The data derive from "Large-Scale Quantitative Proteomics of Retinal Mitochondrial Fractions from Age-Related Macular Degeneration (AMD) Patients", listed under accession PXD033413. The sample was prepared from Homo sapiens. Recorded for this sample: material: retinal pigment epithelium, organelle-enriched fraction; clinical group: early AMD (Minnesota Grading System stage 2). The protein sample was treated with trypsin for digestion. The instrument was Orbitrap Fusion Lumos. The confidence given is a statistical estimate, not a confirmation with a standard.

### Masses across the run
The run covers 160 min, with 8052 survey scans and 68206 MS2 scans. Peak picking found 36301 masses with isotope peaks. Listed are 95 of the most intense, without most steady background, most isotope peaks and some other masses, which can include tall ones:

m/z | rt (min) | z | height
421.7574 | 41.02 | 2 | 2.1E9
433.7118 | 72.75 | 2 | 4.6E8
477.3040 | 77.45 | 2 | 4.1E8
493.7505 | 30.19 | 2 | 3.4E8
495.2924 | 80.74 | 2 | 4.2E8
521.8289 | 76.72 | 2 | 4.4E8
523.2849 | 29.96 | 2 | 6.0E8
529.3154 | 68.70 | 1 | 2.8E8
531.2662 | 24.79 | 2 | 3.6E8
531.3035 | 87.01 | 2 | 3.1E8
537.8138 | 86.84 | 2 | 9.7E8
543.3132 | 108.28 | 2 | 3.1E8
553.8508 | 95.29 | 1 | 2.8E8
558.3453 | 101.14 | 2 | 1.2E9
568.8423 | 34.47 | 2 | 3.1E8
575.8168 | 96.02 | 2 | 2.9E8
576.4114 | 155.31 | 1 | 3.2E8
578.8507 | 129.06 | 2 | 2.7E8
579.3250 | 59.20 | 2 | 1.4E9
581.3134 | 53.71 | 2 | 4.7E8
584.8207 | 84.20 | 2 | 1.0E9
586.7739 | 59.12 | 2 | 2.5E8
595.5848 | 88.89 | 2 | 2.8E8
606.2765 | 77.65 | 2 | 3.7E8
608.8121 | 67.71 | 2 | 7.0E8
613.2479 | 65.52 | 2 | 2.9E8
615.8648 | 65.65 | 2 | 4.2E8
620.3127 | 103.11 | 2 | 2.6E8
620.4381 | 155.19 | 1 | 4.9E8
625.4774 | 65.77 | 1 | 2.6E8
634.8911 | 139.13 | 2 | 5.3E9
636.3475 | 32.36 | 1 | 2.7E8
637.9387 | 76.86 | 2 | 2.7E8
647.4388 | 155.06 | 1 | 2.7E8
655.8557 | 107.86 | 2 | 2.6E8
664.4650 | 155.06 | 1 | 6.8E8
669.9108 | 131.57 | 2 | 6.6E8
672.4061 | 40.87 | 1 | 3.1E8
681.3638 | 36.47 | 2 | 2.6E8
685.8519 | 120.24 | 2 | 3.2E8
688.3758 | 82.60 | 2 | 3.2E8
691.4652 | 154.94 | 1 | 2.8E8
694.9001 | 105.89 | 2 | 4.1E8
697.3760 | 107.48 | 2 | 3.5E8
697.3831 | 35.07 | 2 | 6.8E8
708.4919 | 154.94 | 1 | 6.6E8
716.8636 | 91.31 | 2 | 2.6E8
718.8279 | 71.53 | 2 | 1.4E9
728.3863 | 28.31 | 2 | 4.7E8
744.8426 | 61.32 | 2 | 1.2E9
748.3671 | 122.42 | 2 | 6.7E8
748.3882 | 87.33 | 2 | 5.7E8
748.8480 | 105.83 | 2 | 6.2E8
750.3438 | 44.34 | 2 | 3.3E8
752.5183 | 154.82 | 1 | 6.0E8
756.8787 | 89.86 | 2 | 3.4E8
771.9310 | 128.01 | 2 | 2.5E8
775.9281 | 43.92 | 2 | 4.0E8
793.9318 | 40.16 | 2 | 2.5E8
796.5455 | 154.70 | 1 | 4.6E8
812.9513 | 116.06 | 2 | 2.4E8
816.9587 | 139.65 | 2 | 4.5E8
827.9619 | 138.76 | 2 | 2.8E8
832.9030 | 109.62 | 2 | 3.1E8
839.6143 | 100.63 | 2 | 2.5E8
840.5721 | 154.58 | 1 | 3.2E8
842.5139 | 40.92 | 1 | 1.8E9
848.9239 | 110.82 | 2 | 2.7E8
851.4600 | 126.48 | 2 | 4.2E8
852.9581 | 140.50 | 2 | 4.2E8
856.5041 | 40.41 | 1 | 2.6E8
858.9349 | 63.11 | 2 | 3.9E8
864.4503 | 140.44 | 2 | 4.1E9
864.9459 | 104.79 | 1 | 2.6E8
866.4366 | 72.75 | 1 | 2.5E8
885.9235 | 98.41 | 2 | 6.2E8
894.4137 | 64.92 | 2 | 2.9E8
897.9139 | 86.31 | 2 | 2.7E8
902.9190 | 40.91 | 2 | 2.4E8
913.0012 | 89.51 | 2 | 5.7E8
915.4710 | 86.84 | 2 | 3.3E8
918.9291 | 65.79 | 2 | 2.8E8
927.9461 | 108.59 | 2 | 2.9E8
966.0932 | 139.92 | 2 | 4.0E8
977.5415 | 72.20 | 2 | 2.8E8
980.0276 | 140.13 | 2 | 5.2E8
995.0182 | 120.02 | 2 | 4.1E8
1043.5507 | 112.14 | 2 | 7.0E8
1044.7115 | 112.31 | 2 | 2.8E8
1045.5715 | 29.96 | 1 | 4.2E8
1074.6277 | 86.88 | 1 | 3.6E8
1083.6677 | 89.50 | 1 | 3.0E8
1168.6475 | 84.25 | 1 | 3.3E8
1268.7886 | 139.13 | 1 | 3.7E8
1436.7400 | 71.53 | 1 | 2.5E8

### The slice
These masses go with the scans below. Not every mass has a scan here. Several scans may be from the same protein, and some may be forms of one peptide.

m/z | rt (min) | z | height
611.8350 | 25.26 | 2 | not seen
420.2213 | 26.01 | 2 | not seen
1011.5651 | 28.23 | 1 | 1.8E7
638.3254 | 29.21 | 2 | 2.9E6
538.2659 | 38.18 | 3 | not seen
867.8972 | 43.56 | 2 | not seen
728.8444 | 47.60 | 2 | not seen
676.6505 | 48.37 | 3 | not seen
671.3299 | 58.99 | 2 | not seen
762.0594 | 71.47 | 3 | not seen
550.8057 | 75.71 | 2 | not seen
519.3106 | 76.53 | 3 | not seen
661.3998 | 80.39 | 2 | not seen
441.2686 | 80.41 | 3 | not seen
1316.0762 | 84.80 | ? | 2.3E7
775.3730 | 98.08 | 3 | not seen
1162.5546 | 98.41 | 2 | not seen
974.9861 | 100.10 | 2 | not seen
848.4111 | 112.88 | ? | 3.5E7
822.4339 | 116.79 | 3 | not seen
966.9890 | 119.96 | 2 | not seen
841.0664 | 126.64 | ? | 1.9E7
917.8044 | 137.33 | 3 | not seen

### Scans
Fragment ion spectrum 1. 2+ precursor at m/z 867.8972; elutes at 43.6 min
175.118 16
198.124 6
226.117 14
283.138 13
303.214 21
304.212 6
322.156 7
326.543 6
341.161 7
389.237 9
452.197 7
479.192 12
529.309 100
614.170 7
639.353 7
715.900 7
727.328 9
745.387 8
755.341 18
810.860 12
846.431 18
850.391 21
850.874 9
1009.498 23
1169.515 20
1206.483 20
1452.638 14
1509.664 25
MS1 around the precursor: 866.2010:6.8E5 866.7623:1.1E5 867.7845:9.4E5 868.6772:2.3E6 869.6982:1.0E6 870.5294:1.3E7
What it could be: {"PQGPWC[+57.0215]YTTDPEKR": "99%"}
Peak annotations:
y4	529.309
y12	1509.664
y8	1009.498
y2	303.214
y9	1169.515
b10	1206.483
y7	846.431
y12²⁺	755.341
y1	175.118
y11	1452.638
b2	226.117
b3	283.138
y13-NH3²⁺	810.860
y6	745.387
int GPW	341.161
a2	198.124

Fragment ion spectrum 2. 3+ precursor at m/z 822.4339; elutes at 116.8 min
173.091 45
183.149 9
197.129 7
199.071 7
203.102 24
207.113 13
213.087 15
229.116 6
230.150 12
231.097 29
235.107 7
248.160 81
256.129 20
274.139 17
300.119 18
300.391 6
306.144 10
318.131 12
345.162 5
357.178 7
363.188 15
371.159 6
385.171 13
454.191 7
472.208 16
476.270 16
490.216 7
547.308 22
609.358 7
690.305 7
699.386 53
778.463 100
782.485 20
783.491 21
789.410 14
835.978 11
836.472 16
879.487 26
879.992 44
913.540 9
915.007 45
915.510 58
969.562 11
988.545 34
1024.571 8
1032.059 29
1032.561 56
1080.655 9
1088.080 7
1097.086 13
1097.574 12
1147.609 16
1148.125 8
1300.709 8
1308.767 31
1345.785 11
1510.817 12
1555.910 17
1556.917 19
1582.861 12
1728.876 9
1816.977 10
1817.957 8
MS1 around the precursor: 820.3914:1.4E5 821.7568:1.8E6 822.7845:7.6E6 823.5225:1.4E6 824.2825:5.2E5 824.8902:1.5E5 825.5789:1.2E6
What it could be: {"TATESFASDPILYRPVAVALDTK": "99%"}
Peak annotations:
y14²⁺	778.463
y2	248.160
y17²⁺ M+1	915.510
y19²⁺ M+1	1032.561
b2	173.091
y17²⁺	915.007
y16²⁺ M+1	879.992
y18²⁺	988.545
int TE	231.097
y19²⁺	1032.059
y16²⁺	879.487
int TE-CO	203.102
y5	547.308
b3-H2O	256.129
y14 M+1	1556.917
int SDP	300.119
b3	274.139
y14	1555.910
b5-H2O	472.208
y4	476.270
int DP	213.087
y3	363.188
int SF-CO	207.113
b4-H2O	385.171
int TES	318.131
y2-H2O	230.150
y12	1345.785
y15²⁺	835.978
int SFA	306.144
y9	913.540
y20-NH3²⁺	1088.080
int SF	235.107
int PV	197.129
b7-H2O	690.305
b5	490.216
int LD	229.116

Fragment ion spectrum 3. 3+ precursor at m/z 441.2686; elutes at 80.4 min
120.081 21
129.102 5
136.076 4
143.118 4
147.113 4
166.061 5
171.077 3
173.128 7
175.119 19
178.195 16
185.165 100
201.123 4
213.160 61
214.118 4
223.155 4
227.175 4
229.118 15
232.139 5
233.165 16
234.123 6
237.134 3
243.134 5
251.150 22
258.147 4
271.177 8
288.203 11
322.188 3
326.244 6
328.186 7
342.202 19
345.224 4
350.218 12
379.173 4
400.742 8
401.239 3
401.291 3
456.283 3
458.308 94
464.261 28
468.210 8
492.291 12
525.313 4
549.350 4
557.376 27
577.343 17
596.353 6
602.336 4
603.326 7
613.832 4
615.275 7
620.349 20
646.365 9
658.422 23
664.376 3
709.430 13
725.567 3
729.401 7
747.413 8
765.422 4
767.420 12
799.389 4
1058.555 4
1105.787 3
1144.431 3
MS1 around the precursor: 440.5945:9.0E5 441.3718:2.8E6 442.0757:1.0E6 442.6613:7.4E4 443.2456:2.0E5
What it could be: {"IHVNLSTVGILR": "99%"}
Peak annotations:
y4	458.308
b4	464.261
y5	557.376
y6	658.422
b2	251.150
y1	175.119
b5	577.343
b3	350.218
y2	288.203
b6-H2O	646.365
y2-NH3	271.177
b7-H2O	747.413
a5	549.350
a2	223.155
b7	765.422
int LSTV	401.239
y3	401.291
b6	664.376
Another precursor seems to contribute: LFQFIGR (2+), giving y2 232.139, y3 345.224, y4 492.291, y5 620.349, y6 767.420

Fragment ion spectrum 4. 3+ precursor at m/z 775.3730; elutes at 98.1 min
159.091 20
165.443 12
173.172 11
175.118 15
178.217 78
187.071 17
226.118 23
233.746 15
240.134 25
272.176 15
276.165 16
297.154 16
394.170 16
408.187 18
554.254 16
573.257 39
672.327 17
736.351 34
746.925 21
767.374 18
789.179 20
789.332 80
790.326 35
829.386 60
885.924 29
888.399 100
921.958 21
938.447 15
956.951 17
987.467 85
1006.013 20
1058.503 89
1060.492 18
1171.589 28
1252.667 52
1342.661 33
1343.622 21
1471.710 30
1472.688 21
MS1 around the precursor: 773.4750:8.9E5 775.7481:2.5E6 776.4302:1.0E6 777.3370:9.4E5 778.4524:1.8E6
What it could be: {"GAEGPAALWEGNLAVVSEHC[+57.0215]TR": "99%"}
Peak annotations:
y7	888.399
y9	1058.503
y8	987.467
y6	789.332
y14²⁺	829.386
y4	573.257
y13²⁺	736.351
y12	1342.661
y13	1471.710
y15²⁺	885.924
y10	1171.589
int PAA	240.134
int GPA	226.118
immonium W	159.091
int EG	187.071
int GPAA	297.154
b5-H2O	394.170
b7	554.254
y2	276.165
y1	175.118

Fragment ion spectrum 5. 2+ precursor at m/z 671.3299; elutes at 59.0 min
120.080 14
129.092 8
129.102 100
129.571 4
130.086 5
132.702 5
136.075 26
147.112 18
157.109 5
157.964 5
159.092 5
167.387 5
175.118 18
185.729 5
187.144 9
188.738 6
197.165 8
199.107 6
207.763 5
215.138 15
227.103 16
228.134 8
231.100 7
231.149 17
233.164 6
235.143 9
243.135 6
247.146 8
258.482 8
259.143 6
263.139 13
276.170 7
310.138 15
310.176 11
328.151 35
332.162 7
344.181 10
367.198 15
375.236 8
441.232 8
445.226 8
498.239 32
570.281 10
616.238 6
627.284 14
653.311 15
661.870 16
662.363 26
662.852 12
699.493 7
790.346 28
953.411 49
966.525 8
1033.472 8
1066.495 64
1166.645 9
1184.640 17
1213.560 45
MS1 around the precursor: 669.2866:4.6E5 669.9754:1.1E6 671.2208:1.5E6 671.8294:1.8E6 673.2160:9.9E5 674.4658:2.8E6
What it could be: {"KFLYYEMGYK": "99%"}
Peak annotations:
y1-H2O	129.102
y8	1066.495
y7	953.411
y9	1213.560
y4	498.239
y6	790.346
immonium Y	136.075
y1	147.112
y3	367.198
immonium F	120.080
y5	627.284
y2	310.176
b2	276.170
b2-NH3	259.143
y1-NH3	130.086

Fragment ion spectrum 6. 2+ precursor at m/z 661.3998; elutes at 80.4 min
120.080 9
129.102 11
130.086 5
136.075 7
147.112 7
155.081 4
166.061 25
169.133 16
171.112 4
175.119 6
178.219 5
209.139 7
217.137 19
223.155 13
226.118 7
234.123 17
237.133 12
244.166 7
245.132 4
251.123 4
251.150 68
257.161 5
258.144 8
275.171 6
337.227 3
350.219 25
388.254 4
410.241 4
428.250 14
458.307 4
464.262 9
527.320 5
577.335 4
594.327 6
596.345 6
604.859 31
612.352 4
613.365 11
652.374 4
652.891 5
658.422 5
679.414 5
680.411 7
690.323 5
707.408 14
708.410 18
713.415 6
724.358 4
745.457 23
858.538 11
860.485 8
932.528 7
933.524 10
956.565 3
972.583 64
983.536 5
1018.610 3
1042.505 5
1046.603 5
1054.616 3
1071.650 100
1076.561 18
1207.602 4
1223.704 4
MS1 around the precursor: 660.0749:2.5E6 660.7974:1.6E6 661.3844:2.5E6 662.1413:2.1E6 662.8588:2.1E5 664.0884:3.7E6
The same neutral mass as scan 3, at another charge and at about the same time. Recurring here: that scan's b2, b3, b4, y1, y4 and y6.
What it could be: {"IHVNLSTVGILR": "99%"}
Peak annotations:
y10	1071.650
b2	251.150
y9	972.583
y11²⁺	604.859
b3	350.219
y7	745.457
a2	223.155
int HV	237.133
y8	858.538
b4	464.262
int TVG	258.144
int HV-CO	209.139
y1	175.119
y11-NH3²⁺	596.345
prec-NH3²⁺	652.891
y10-H2O²⁺	527.320
y6	658.422
y4	458.307
int GI	171.112
y10-NH3	1054.616

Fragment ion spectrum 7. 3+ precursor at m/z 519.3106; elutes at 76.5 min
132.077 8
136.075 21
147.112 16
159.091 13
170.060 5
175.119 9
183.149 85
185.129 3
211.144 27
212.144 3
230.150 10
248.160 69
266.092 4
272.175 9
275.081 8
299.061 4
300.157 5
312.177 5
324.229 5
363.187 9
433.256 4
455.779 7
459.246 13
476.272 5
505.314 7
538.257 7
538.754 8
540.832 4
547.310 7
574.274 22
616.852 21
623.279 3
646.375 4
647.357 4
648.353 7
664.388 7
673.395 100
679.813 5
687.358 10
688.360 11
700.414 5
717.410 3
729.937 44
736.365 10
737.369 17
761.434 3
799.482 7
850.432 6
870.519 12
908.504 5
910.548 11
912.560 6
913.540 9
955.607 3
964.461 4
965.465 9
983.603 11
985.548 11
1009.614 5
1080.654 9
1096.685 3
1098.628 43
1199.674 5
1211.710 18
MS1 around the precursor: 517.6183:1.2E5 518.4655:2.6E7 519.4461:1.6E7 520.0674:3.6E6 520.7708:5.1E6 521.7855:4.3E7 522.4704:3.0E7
Compared with scan 2, the neutral mass is about 909.37 Da lighter. The peaks in common include scan 2's y2, y3, y4, y5 and y9.
What it could be: {"PILYRPVAVALDTK": "99%"}
Peak annotations:
y12²⁺	673.395
a2	183.149
y2	248.160
y13²⁺	729.937
b2	211.144
immonium Y	136.075
y11²⁺	616.852
y1	147.112
y4-NH3	459.246
b8	910.548
y2-H2O	230.150
b10	1080.654
y9	913.540
y3	363.187
y12-H2O²⁺	664.388
b9²⁺	505.314
b8²⁺	455.779
y5	547.310
b9	1009.614
int ALD	300.157
y4	476.272
b3	324.229
b10²⁺	540.832
y6	646.375
int LYR	433.256
y7	717.410
int AL	185.129

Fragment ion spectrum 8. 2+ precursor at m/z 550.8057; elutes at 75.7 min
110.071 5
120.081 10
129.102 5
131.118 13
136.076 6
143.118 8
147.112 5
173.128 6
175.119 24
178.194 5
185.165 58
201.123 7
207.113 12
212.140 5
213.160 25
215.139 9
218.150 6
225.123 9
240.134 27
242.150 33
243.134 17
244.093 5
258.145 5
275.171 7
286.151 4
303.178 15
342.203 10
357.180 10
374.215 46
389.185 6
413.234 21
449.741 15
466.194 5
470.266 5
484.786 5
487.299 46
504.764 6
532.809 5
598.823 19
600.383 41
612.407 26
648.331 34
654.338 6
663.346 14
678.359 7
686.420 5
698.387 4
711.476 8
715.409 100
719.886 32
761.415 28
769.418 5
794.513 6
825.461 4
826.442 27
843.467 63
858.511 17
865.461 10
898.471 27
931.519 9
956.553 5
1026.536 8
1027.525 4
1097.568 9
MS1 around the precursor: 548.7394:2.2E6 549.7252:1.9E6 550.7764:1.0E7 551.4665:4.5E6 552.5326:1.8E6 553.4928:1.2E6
What it could be: {"GSLQDLLAQR": "99%"}
Peak annotations:
y6	715.409
y7	843.467
y4	487.299
y3	374.215
y5	600.383
int LQ	242.150
b3-H2O	240.134
y7-NH3	826.442
y1	175.119
y7-H2O²⁺	413.234
y2	303.178
int LQD	357.180
int DLL	342.203
int SL	201.123
int SL-CO	173.128
b3	258.145
y8	956.553
int QD	244.093
y7-H2O	825.461
y2-NH3	286.151
y6-NH3	698.387
Another precursor seems to contribute: LVLEVAQHLGESTVR (3+), giving b2 213.160, y6 648.331, y7 761.415, y8 898.471, y9 1026.536, y10 1097.568

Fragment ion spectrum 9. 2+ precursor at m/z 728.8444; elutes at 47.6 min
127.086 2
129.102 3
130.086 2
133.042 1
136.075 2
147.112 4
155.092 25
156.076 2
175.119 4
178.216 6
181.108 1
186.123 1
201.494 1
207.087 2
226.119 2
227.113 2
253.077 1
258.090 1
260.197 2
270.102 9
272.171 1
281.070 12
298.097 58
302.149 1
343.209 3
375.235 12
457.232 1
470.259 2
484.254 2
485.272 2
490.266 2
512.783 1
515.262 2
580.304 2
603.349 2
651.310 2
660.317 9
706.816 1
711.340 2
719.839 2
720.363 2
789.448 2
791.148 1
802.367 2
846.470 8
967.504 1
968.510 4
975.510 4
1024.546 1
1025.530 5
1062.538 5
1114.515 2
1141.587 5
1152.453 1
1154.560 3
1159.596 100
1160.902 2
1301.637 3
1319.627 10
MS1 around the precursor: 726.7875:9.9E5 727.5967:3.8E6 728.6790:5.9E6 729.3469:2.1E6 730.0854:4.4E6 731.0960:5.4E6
What it could be: {"HC[+57.0215]PSEGSVLDSLR": "99%"}
Peak annotations:
y11	1159.596
b2	298.097
y3	375.235
y12	1319.627
y12²⁺	660.317
a2	270.102
y8	846.470
y10	1062.538
y11-H2O	1141.587
y1	175.119
y9	975.510
y5	603.349
y12-H2O²⁺	651.310
y4	490.266
prec-H2O²⁺	719.839
y11²⁺	580.304
y7	789.448
int C[+57.0215]P	258.090
immonium C(cam)	133.042

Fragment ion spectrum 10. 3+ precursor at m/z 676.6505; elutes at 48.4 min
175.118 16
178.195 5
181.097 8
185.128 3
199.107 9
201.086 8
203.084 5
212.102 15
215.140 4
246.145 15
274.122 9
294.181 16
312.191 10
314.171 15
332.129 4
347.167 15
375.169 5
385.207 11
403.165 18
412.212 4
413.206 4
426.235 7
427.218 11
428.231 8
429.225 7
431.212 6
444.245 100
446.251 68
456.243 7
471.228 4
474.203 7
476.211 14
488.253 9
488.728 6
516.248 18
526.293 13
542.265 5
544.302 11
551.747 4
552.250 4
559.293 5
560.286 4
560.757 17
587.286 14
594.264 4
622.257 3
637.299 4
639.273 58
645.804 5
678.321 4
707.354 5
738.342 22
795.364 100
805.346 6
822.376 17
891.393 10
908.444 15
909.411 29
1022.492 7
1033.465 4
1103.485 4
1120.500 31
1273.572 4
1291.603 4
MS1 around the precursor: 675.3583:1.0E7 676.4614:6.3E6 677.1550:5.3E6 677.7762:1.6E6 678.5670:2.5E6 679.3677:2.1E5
What it could be: {"SGPSQHLDSPNIGVYEGDR": "99%"}
Peak annotations:
y7	795.364
y5	639.273
b11	1120.500
b9	909.411
y6	738.342
b8	822.376
b11²⁺	560.757
y1	175.118
y3	347.167
int PN	212.102
y8	908.444
y4	476.211
b9-H2O	891.393
y9	1022.492
b8-NH3	805.346
b13²⁺	645.804
b7	707.354
int LDSP	413.206
b13-NH3²⁺	637.299
b11-NH3	1103.485
b13-NH3	1273.572
b11-NH3²⁺	552.250
b11-H2O²⁺	551.747
int PSQHLD	678.321
b6	594.264

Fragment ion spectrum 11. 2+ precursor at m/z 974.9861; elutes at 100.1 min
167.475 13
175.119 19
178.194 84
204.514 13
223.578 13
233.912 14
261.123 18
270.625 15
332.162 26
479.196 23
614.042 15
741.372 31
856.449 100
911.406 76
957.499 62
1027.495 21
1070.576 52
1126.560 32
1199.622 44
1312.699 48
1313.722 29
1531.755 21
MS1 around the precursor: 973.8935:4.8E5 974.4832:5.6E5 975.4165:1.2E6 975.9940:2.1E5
What it could be: {"SAPYAM[+15.9949]LELTPEEVVQR": "90%"}
Peak annotations:
y7	856.449
y8	957.499
y9	1070.576
y11	1312.699
y10	1199.622
int APY	332.162
int PYAM[+15.9949]	479.196
y1	175.119
int PY	261.123

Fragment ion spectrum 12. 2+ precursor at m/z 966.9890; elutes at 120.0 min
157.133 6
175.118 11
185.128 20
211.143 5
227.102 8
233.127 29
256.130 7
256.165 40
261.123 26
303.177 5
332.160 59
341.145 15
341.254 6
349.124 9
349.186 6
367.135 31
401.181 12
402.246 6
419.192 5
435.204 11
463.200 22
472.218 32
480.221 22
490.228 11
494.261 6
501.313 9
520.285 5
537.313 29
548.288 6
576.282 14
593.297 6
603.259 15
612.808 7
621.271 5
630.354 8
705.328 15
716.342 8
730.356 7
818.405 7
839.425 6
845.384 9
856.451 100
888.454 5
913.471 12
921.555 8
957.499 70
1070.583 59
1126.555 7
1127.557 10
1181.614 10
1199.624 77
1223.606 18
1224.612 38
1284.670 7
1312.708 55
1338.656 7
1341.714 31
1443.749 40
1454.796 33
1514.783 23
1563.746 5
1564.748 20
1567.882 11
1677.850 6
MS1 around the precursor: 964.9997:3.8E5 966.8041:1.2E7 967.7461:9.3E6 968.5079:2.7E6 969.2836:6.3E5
Compared with scan 11, this peptide measures about 15.99 Da lighter. Shared peaks include scan 11's y1, y7, y8, y9, y10 and y11.
What it could be: {"SAPYAMLELTPEEVVQR": "99%"}
Peak annotations:
y7	856.451
y10	1199.624
y8	957.499
int APY	332.160
y9	1070.583
y11	1312.708
y12	1443.749
b5-H2O	472.218
int PY-CO	233.127
int PY	261.123
y13	1514.783
int PYAM	463.200
b6-H2O	603.259
int PYAMLE	705.328
int PYAML	576.282
b4-H2O	401.181
b5	490.228
y1	175.118
y10-H2O	1181.614
y4	501.313
b8-H2O	845.384
int PE	227.102
y5	630.354
b7-H2O	716.342
b3	256.130
y3	402.246
y14	1677.850
y14²⁺	839.425
b6	621.271
y2	303.177
b4	419.192
Another precursor seems to contribute: LAALPENPPAIDWAYYK (2+), giving b2 185.128, b3 256.165, y5 730.356, y9 1126.555, y10 1223.606, y13 1563.746

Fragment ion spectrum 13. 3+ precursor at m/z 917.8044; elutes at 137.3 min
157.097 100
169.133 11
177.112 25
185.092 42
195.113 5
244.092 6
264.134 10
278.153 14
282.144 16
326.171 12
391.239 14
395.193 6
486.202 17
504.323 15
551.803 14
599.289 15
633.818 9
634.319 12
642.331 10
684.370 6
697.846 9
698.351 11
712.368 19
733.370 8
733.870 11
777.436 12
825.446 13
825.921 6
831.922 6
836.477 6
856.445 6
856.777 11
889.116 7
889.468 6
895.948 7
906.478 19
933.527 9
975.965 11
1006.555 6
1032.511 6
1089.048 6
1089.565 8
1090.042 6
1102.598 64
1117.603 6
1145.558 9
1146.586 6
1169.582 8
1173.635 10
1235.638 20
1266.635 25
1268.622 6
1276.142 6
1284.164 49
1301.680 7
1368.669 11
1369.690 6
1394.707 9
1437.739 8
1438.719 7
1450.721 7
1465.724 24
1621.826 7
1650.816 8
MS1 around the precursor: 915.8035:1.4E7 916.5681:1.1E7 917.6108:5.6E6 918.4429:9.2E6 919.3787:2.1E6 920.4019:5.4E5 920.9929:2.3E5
What it could be: {"SPPPLC[+57.0215]RPLVSMDQAPVEC[+57.0215]ILLMK": "90%"}
Peak annotations:
a2	157.097
y9	1102.598
y22²⁺	1284.164
b2	185.092
y21²⁺	1235.638
int PVEC[+57.0215]IL	712.368
y7	906.478
int PVEC[+57.0215]	486.202
b3	282.144
int PVEC[+57.0215]I	599.289
y4	504.323
y9²⁺	551.803
y2	278.153
y3	391.239
y6	777.436
int PVE	326.171
y22³⁺ M+1	856.777
y10	1173.635
b3-H2O	264.134
b13	1450.721
y22³⁺	856.445
int DQ	244.092
int PP	195.113

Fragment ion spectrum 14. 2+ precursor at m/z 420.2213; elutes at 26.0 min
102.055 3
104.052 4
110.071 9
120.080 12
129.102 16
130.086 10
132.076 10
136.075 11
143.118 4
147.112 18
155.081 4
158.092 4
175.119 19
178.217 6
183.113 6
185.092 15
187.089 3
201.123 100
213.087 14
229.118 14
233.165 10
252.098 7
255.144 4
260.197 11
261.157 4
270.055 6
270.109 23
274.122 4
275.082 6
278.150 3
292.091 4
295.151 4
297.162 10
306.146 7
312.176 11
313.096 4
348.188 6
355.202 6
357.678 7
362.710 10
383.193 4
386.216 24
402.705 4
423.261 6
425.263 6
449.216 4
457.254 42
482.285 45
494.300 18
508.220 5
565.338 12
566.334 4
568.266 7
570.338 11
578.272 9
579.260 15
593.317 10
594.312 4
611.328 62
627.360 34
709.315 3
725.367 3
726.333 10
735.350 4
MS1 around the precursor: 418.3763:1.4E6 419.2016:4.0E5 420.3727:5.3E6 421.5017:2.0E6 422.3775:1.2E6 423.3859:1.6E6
What it could be: {"DPGLAGGPR": "99%"}
Peak annotations:
y5	457.254
y7	627.360
y4	386.216
b3	270.109
y1	175.119
a2	185.092
b2	213.087
y6	570.338
y8²⁺	362.710
b3-H2O	252.098
b4	383.193
y2-NH3	255.144
y1-NH3	158.092

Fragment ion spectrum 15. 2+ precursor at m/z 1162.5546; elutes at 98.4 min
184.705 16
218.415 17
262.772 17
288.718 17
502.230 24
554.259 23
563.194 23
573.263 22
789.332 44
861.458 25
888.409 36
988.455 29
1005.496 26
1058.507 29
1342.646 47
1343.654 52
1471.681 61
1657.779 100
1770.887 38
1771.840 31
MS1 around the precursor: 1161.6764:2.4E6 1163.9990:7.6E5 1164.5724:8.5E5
The same neutral mass as scan 4, at another charge and at about the same time. Shared peaks include that scan's b7, y4, y6, y7, y9, y12 and y13.
What it could be: {"GAEGPAALWEGNLAVVSEHC[+57.0215]TR": "90%"}
Peak annotations:
y14	1657.779
y13	1471.681
y12 M+1	1343.654
y12	1342.646
y6	789.332
y15	1770.887
y7	888.409
y9	1058.507
y18²⁺	1005.496
b7	554.259
y4	573.263

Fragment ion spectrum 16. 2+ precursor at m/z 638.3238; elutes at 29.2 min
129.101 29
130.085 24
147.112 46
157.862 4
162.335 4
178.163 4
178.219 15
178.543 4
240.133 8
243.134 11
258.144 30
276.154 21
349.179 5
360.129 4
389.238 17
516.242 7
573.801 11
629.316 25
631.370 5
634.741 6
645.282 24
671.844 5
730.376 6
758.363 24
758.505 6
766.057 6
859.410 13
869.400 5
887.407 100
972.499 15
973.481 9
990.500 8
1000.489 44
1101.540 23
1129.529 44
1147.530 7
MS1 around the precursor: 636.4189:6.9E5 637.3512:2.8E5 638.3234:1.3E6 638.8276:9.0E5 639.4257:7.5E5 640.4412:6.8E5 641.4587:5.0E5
What it could be: {"ERTEELELEK": "70%", "ERTEELEIEK": "30%"}
Peak annotations (best match):
b7	887.407
y1	147.112
b9	1129.529
b8	1000.489
y2-H2O	258.144
y1-H2O	129.101
prec-H2O²⁺	629.316
y1-NH3	130.085
b5	645.282
b6	758.363
a9	1101.540
y2	276.154
y3	389.238
a8	972.499
a7	859.410
int EL	243.134
y9²⁺	573.801
y8-NH3	973.481
y8	990.500
b4	516.242
b7-H2O	869.400
y5	631.370

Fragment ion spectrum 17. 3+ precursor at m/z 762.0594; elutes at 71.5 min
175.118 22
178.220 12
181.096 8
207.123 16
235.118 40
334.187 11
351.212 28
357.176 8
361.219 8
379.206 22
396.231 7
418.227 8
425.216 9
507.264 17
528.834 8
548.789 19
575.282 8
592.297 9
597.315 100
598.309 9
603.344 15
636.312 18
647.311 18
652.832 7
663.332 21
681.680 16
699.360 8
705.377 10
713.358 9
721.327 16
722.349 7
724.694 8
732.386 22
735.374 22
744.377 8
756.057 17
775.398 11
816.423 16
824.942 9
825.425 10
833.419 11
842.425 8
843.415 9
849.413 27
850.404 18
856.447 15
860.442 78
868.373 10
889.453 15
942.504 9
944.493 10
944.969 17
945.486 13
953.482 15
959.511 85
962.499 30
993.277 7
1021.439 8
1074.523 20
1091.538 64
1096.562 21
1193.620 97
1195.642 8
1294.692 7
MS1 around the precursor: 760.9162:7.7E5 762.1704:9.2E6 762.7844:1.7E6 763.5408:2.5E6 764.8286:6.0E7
What it could be: {"LGAHQEVNLEPHVQEIEVSR": "99%"}
Peak annotations:
y10²⁺	597.315
y10	1193.620
y8	959.511
y7	860.442
b10	1091.538
int PH	235.118
b9	962.499
a4	351.212
b8	849.413
y6	732.386
b7	735.374
y1	175.118
b4	379.206
b12²⁺	663.332
y9	1096.562
b10-NH3	1074.523
y9²⁺	548.789
b6	636.312
y16-NH3²⁺	944.969
prec-H2O³⁺	756.057
b5	507.264
y14-NH3²⁺	816.423
y17³⁺	681.680
int PH-CO	207.123
y5	603.344
y16²⁺	953.482
y15²⁺	889.453
y13²⁺	775.398
int PHV	334.187
b9-H2O	944.493
y7-NH3	843.415
y14²⁺	824.942
b8²⁺	425.216
int QEV	357.176
y7-H2O	842.425
y3	361.219
y11-H2O²⁺	652.832

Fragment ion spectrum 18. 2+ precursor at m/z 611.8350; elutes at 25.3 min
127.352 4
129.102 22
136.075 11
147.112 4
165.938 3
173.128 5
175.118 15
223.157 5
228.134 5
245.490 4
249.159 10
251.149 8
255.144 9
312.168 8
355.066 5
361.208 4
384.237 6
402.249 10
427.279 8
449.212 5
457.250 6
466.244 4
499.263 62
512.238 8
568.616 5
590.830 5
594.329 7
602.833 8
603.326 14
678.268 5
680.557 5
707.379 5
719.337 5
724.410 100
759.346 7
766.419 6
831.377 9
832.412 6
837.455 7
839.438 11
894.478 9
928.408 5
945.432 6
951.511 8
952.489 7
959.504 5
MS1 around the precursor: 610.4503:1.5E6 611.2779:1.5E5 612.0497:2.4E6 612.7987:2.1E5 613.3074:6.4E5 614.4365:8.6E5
Against scan 14, this peptide measures about 383.23 Da heavier. Shared peaks include scan 14's y1 and y5. Shifted by that mass: that scan's b4 to 766.419 (b7 here).
What it could be: {"LNRDPGLAGGPR": "99%"}
Peak annotations:
y8	724.410
b4	499.263
y1	175.118
prec-NH3²⁺	603.326
y9	839.438
b9	894.478
y2-NH3	255.144
prec-H2O²⁺	602.833
y3-NH3	312.168
b8	837.455
y5	457.250
b7	766.419
b3	384.237
y8-NH3	707.379
b2	228.134

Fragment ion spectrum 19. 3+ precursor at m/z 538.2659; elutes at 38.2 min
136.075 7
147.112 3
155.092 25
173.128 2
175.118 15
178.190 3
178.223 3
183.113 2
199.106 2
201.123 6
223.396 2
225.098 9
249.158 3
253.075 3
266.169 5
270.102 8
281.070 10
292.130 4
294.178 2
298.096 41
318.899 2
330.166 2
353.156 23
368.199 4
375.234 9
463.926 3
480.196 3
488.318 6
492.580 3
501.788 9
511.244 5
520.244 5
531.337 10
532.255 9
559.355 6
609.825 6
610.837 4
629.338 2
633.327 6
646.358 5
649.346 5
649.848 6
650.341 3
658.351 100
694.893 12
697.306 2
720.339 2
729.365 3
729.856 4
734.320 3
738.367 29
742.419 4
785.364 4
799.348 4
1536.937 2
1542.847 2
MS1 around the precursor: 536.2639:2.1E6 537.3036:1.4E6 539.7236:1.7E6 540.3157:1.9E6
Relative to scan 9, the neutral mass is about 156.10 Da heavier. Shared peaks include that scan's b2 and y1. Moved by the same mass, divided by the ion's charge: scan 9's y3 to 531.337 (y4 here), y4 to 646.358 (y5 here), y11²⁺ to 658.351 (y12²⁺ here), y12²⁺ to 738.367 (y13²⁺ here).
What it could be: {"HC[+57.0215]PSEGSVLDSLRR": "99%"}
Peak annotations:
y12²⁺	658.351
b2	298.096
y13²⁺	738.367
y1	175.118
y4	531.337
y9²⁺	501.788
a2	270.102
y12-H2O²⁺ M+1	649.848
int SL	201.123
y11²⁺	609.825
y12-H2O²⁺	649.346
y4²⁺	266.169
y5	646.358
y6-NH3	742.419
y13-NH3²⁺	729.856
y13-H2O²⁺	729.365
y13³⁺	492.580
int SL-CO	173.128
int SL-H2O	183.113
y5-NH3	629.338

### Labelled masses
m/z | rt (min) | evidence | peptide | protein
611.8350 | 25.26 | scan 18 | LNRDPGLAGGPR | GUCY2D
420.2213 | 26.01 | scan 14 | DPGLAGGPR | GUCY2D
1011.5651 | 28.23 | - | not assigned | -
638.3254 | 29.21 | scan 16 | ERTEELELEK (I or L uncertain) | GUCY2D (or a close relative)
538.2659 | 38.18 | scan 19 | HC[+57.0215]PSEGSVLDSLRR | GUCY2D
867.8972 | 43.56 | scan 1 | PQGPWC[+57.0215]YTTDPEKR | PLG
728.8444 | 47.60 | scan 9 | HC[+57.0215]PSEGSVLDSLR | GUCY2D
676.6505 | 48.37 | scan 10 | SGPSQHLDSPNIGVYEGDR | GUCY2D
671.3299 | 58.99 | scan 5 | KFLYYEMGYK | GPD2
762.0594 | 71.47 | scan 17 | LGAHQEVNLEPHVQEIEVSR | PLG
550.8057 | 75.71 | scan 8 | GSLQDLLAQR | GUCY2D
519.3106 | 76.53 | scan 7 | PILYRPVAVALDTK | PKM
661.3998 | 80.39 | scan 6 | IHVNLSTVGILR | GUCY2D
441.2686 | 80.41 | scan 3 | IHVNLSTVGILR | GUCY2D
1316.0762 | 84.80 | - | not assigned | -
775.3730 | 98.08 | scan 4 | GAEGPAALWEGNLAVVSEHC[+57.0215]TR | GUCY2D
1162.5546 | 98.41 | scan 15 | GAEGPAALWEGNLAVVSEHC[+57.0215]TR | GUCY2D
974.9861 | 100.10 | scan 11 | SAPYAM[+15.9949]LELTPEEVVQR | GUCY2D
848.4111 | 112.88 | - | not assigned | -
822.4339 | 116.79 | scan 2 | TATESFASDPILYRPVAVALDTK | PKM
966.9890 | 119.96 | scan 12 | SAPYAMLELTPEEVVQR | GUCY2D
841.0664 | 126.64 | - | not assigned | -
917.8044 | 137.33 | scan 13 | SPPPLC[+57.0215]RPLVSMDQAPVEC[+57.0215]ILLMK | GUCY2D

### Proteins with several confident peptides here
- Scans 1 and 17: 2 peptides of Plasminogen (PLG, P00747). These scans cover residues 159-172 and 637-656 of its 810 residues.
- Scans 2 and 7: 2 peptides of Pyruvate kinase PKM (PKM, P14618). These scans cover residues 93-115 of its 531 residues.
- Scans 3, 4, 6, 8, 9, 10, 11, 12, 13, 14, 15, 16, 18 and 19: 11 peptides of Retinal guanylyl cyclase 1 (GUCY2D, Q02846). These scans cover residues 84-95, 314-327, 541-559, 603-634, 743-759, 762-785, 837-846 and 1018-1029 of its 1103 residues. 1 of the peptides could also come from a close relative.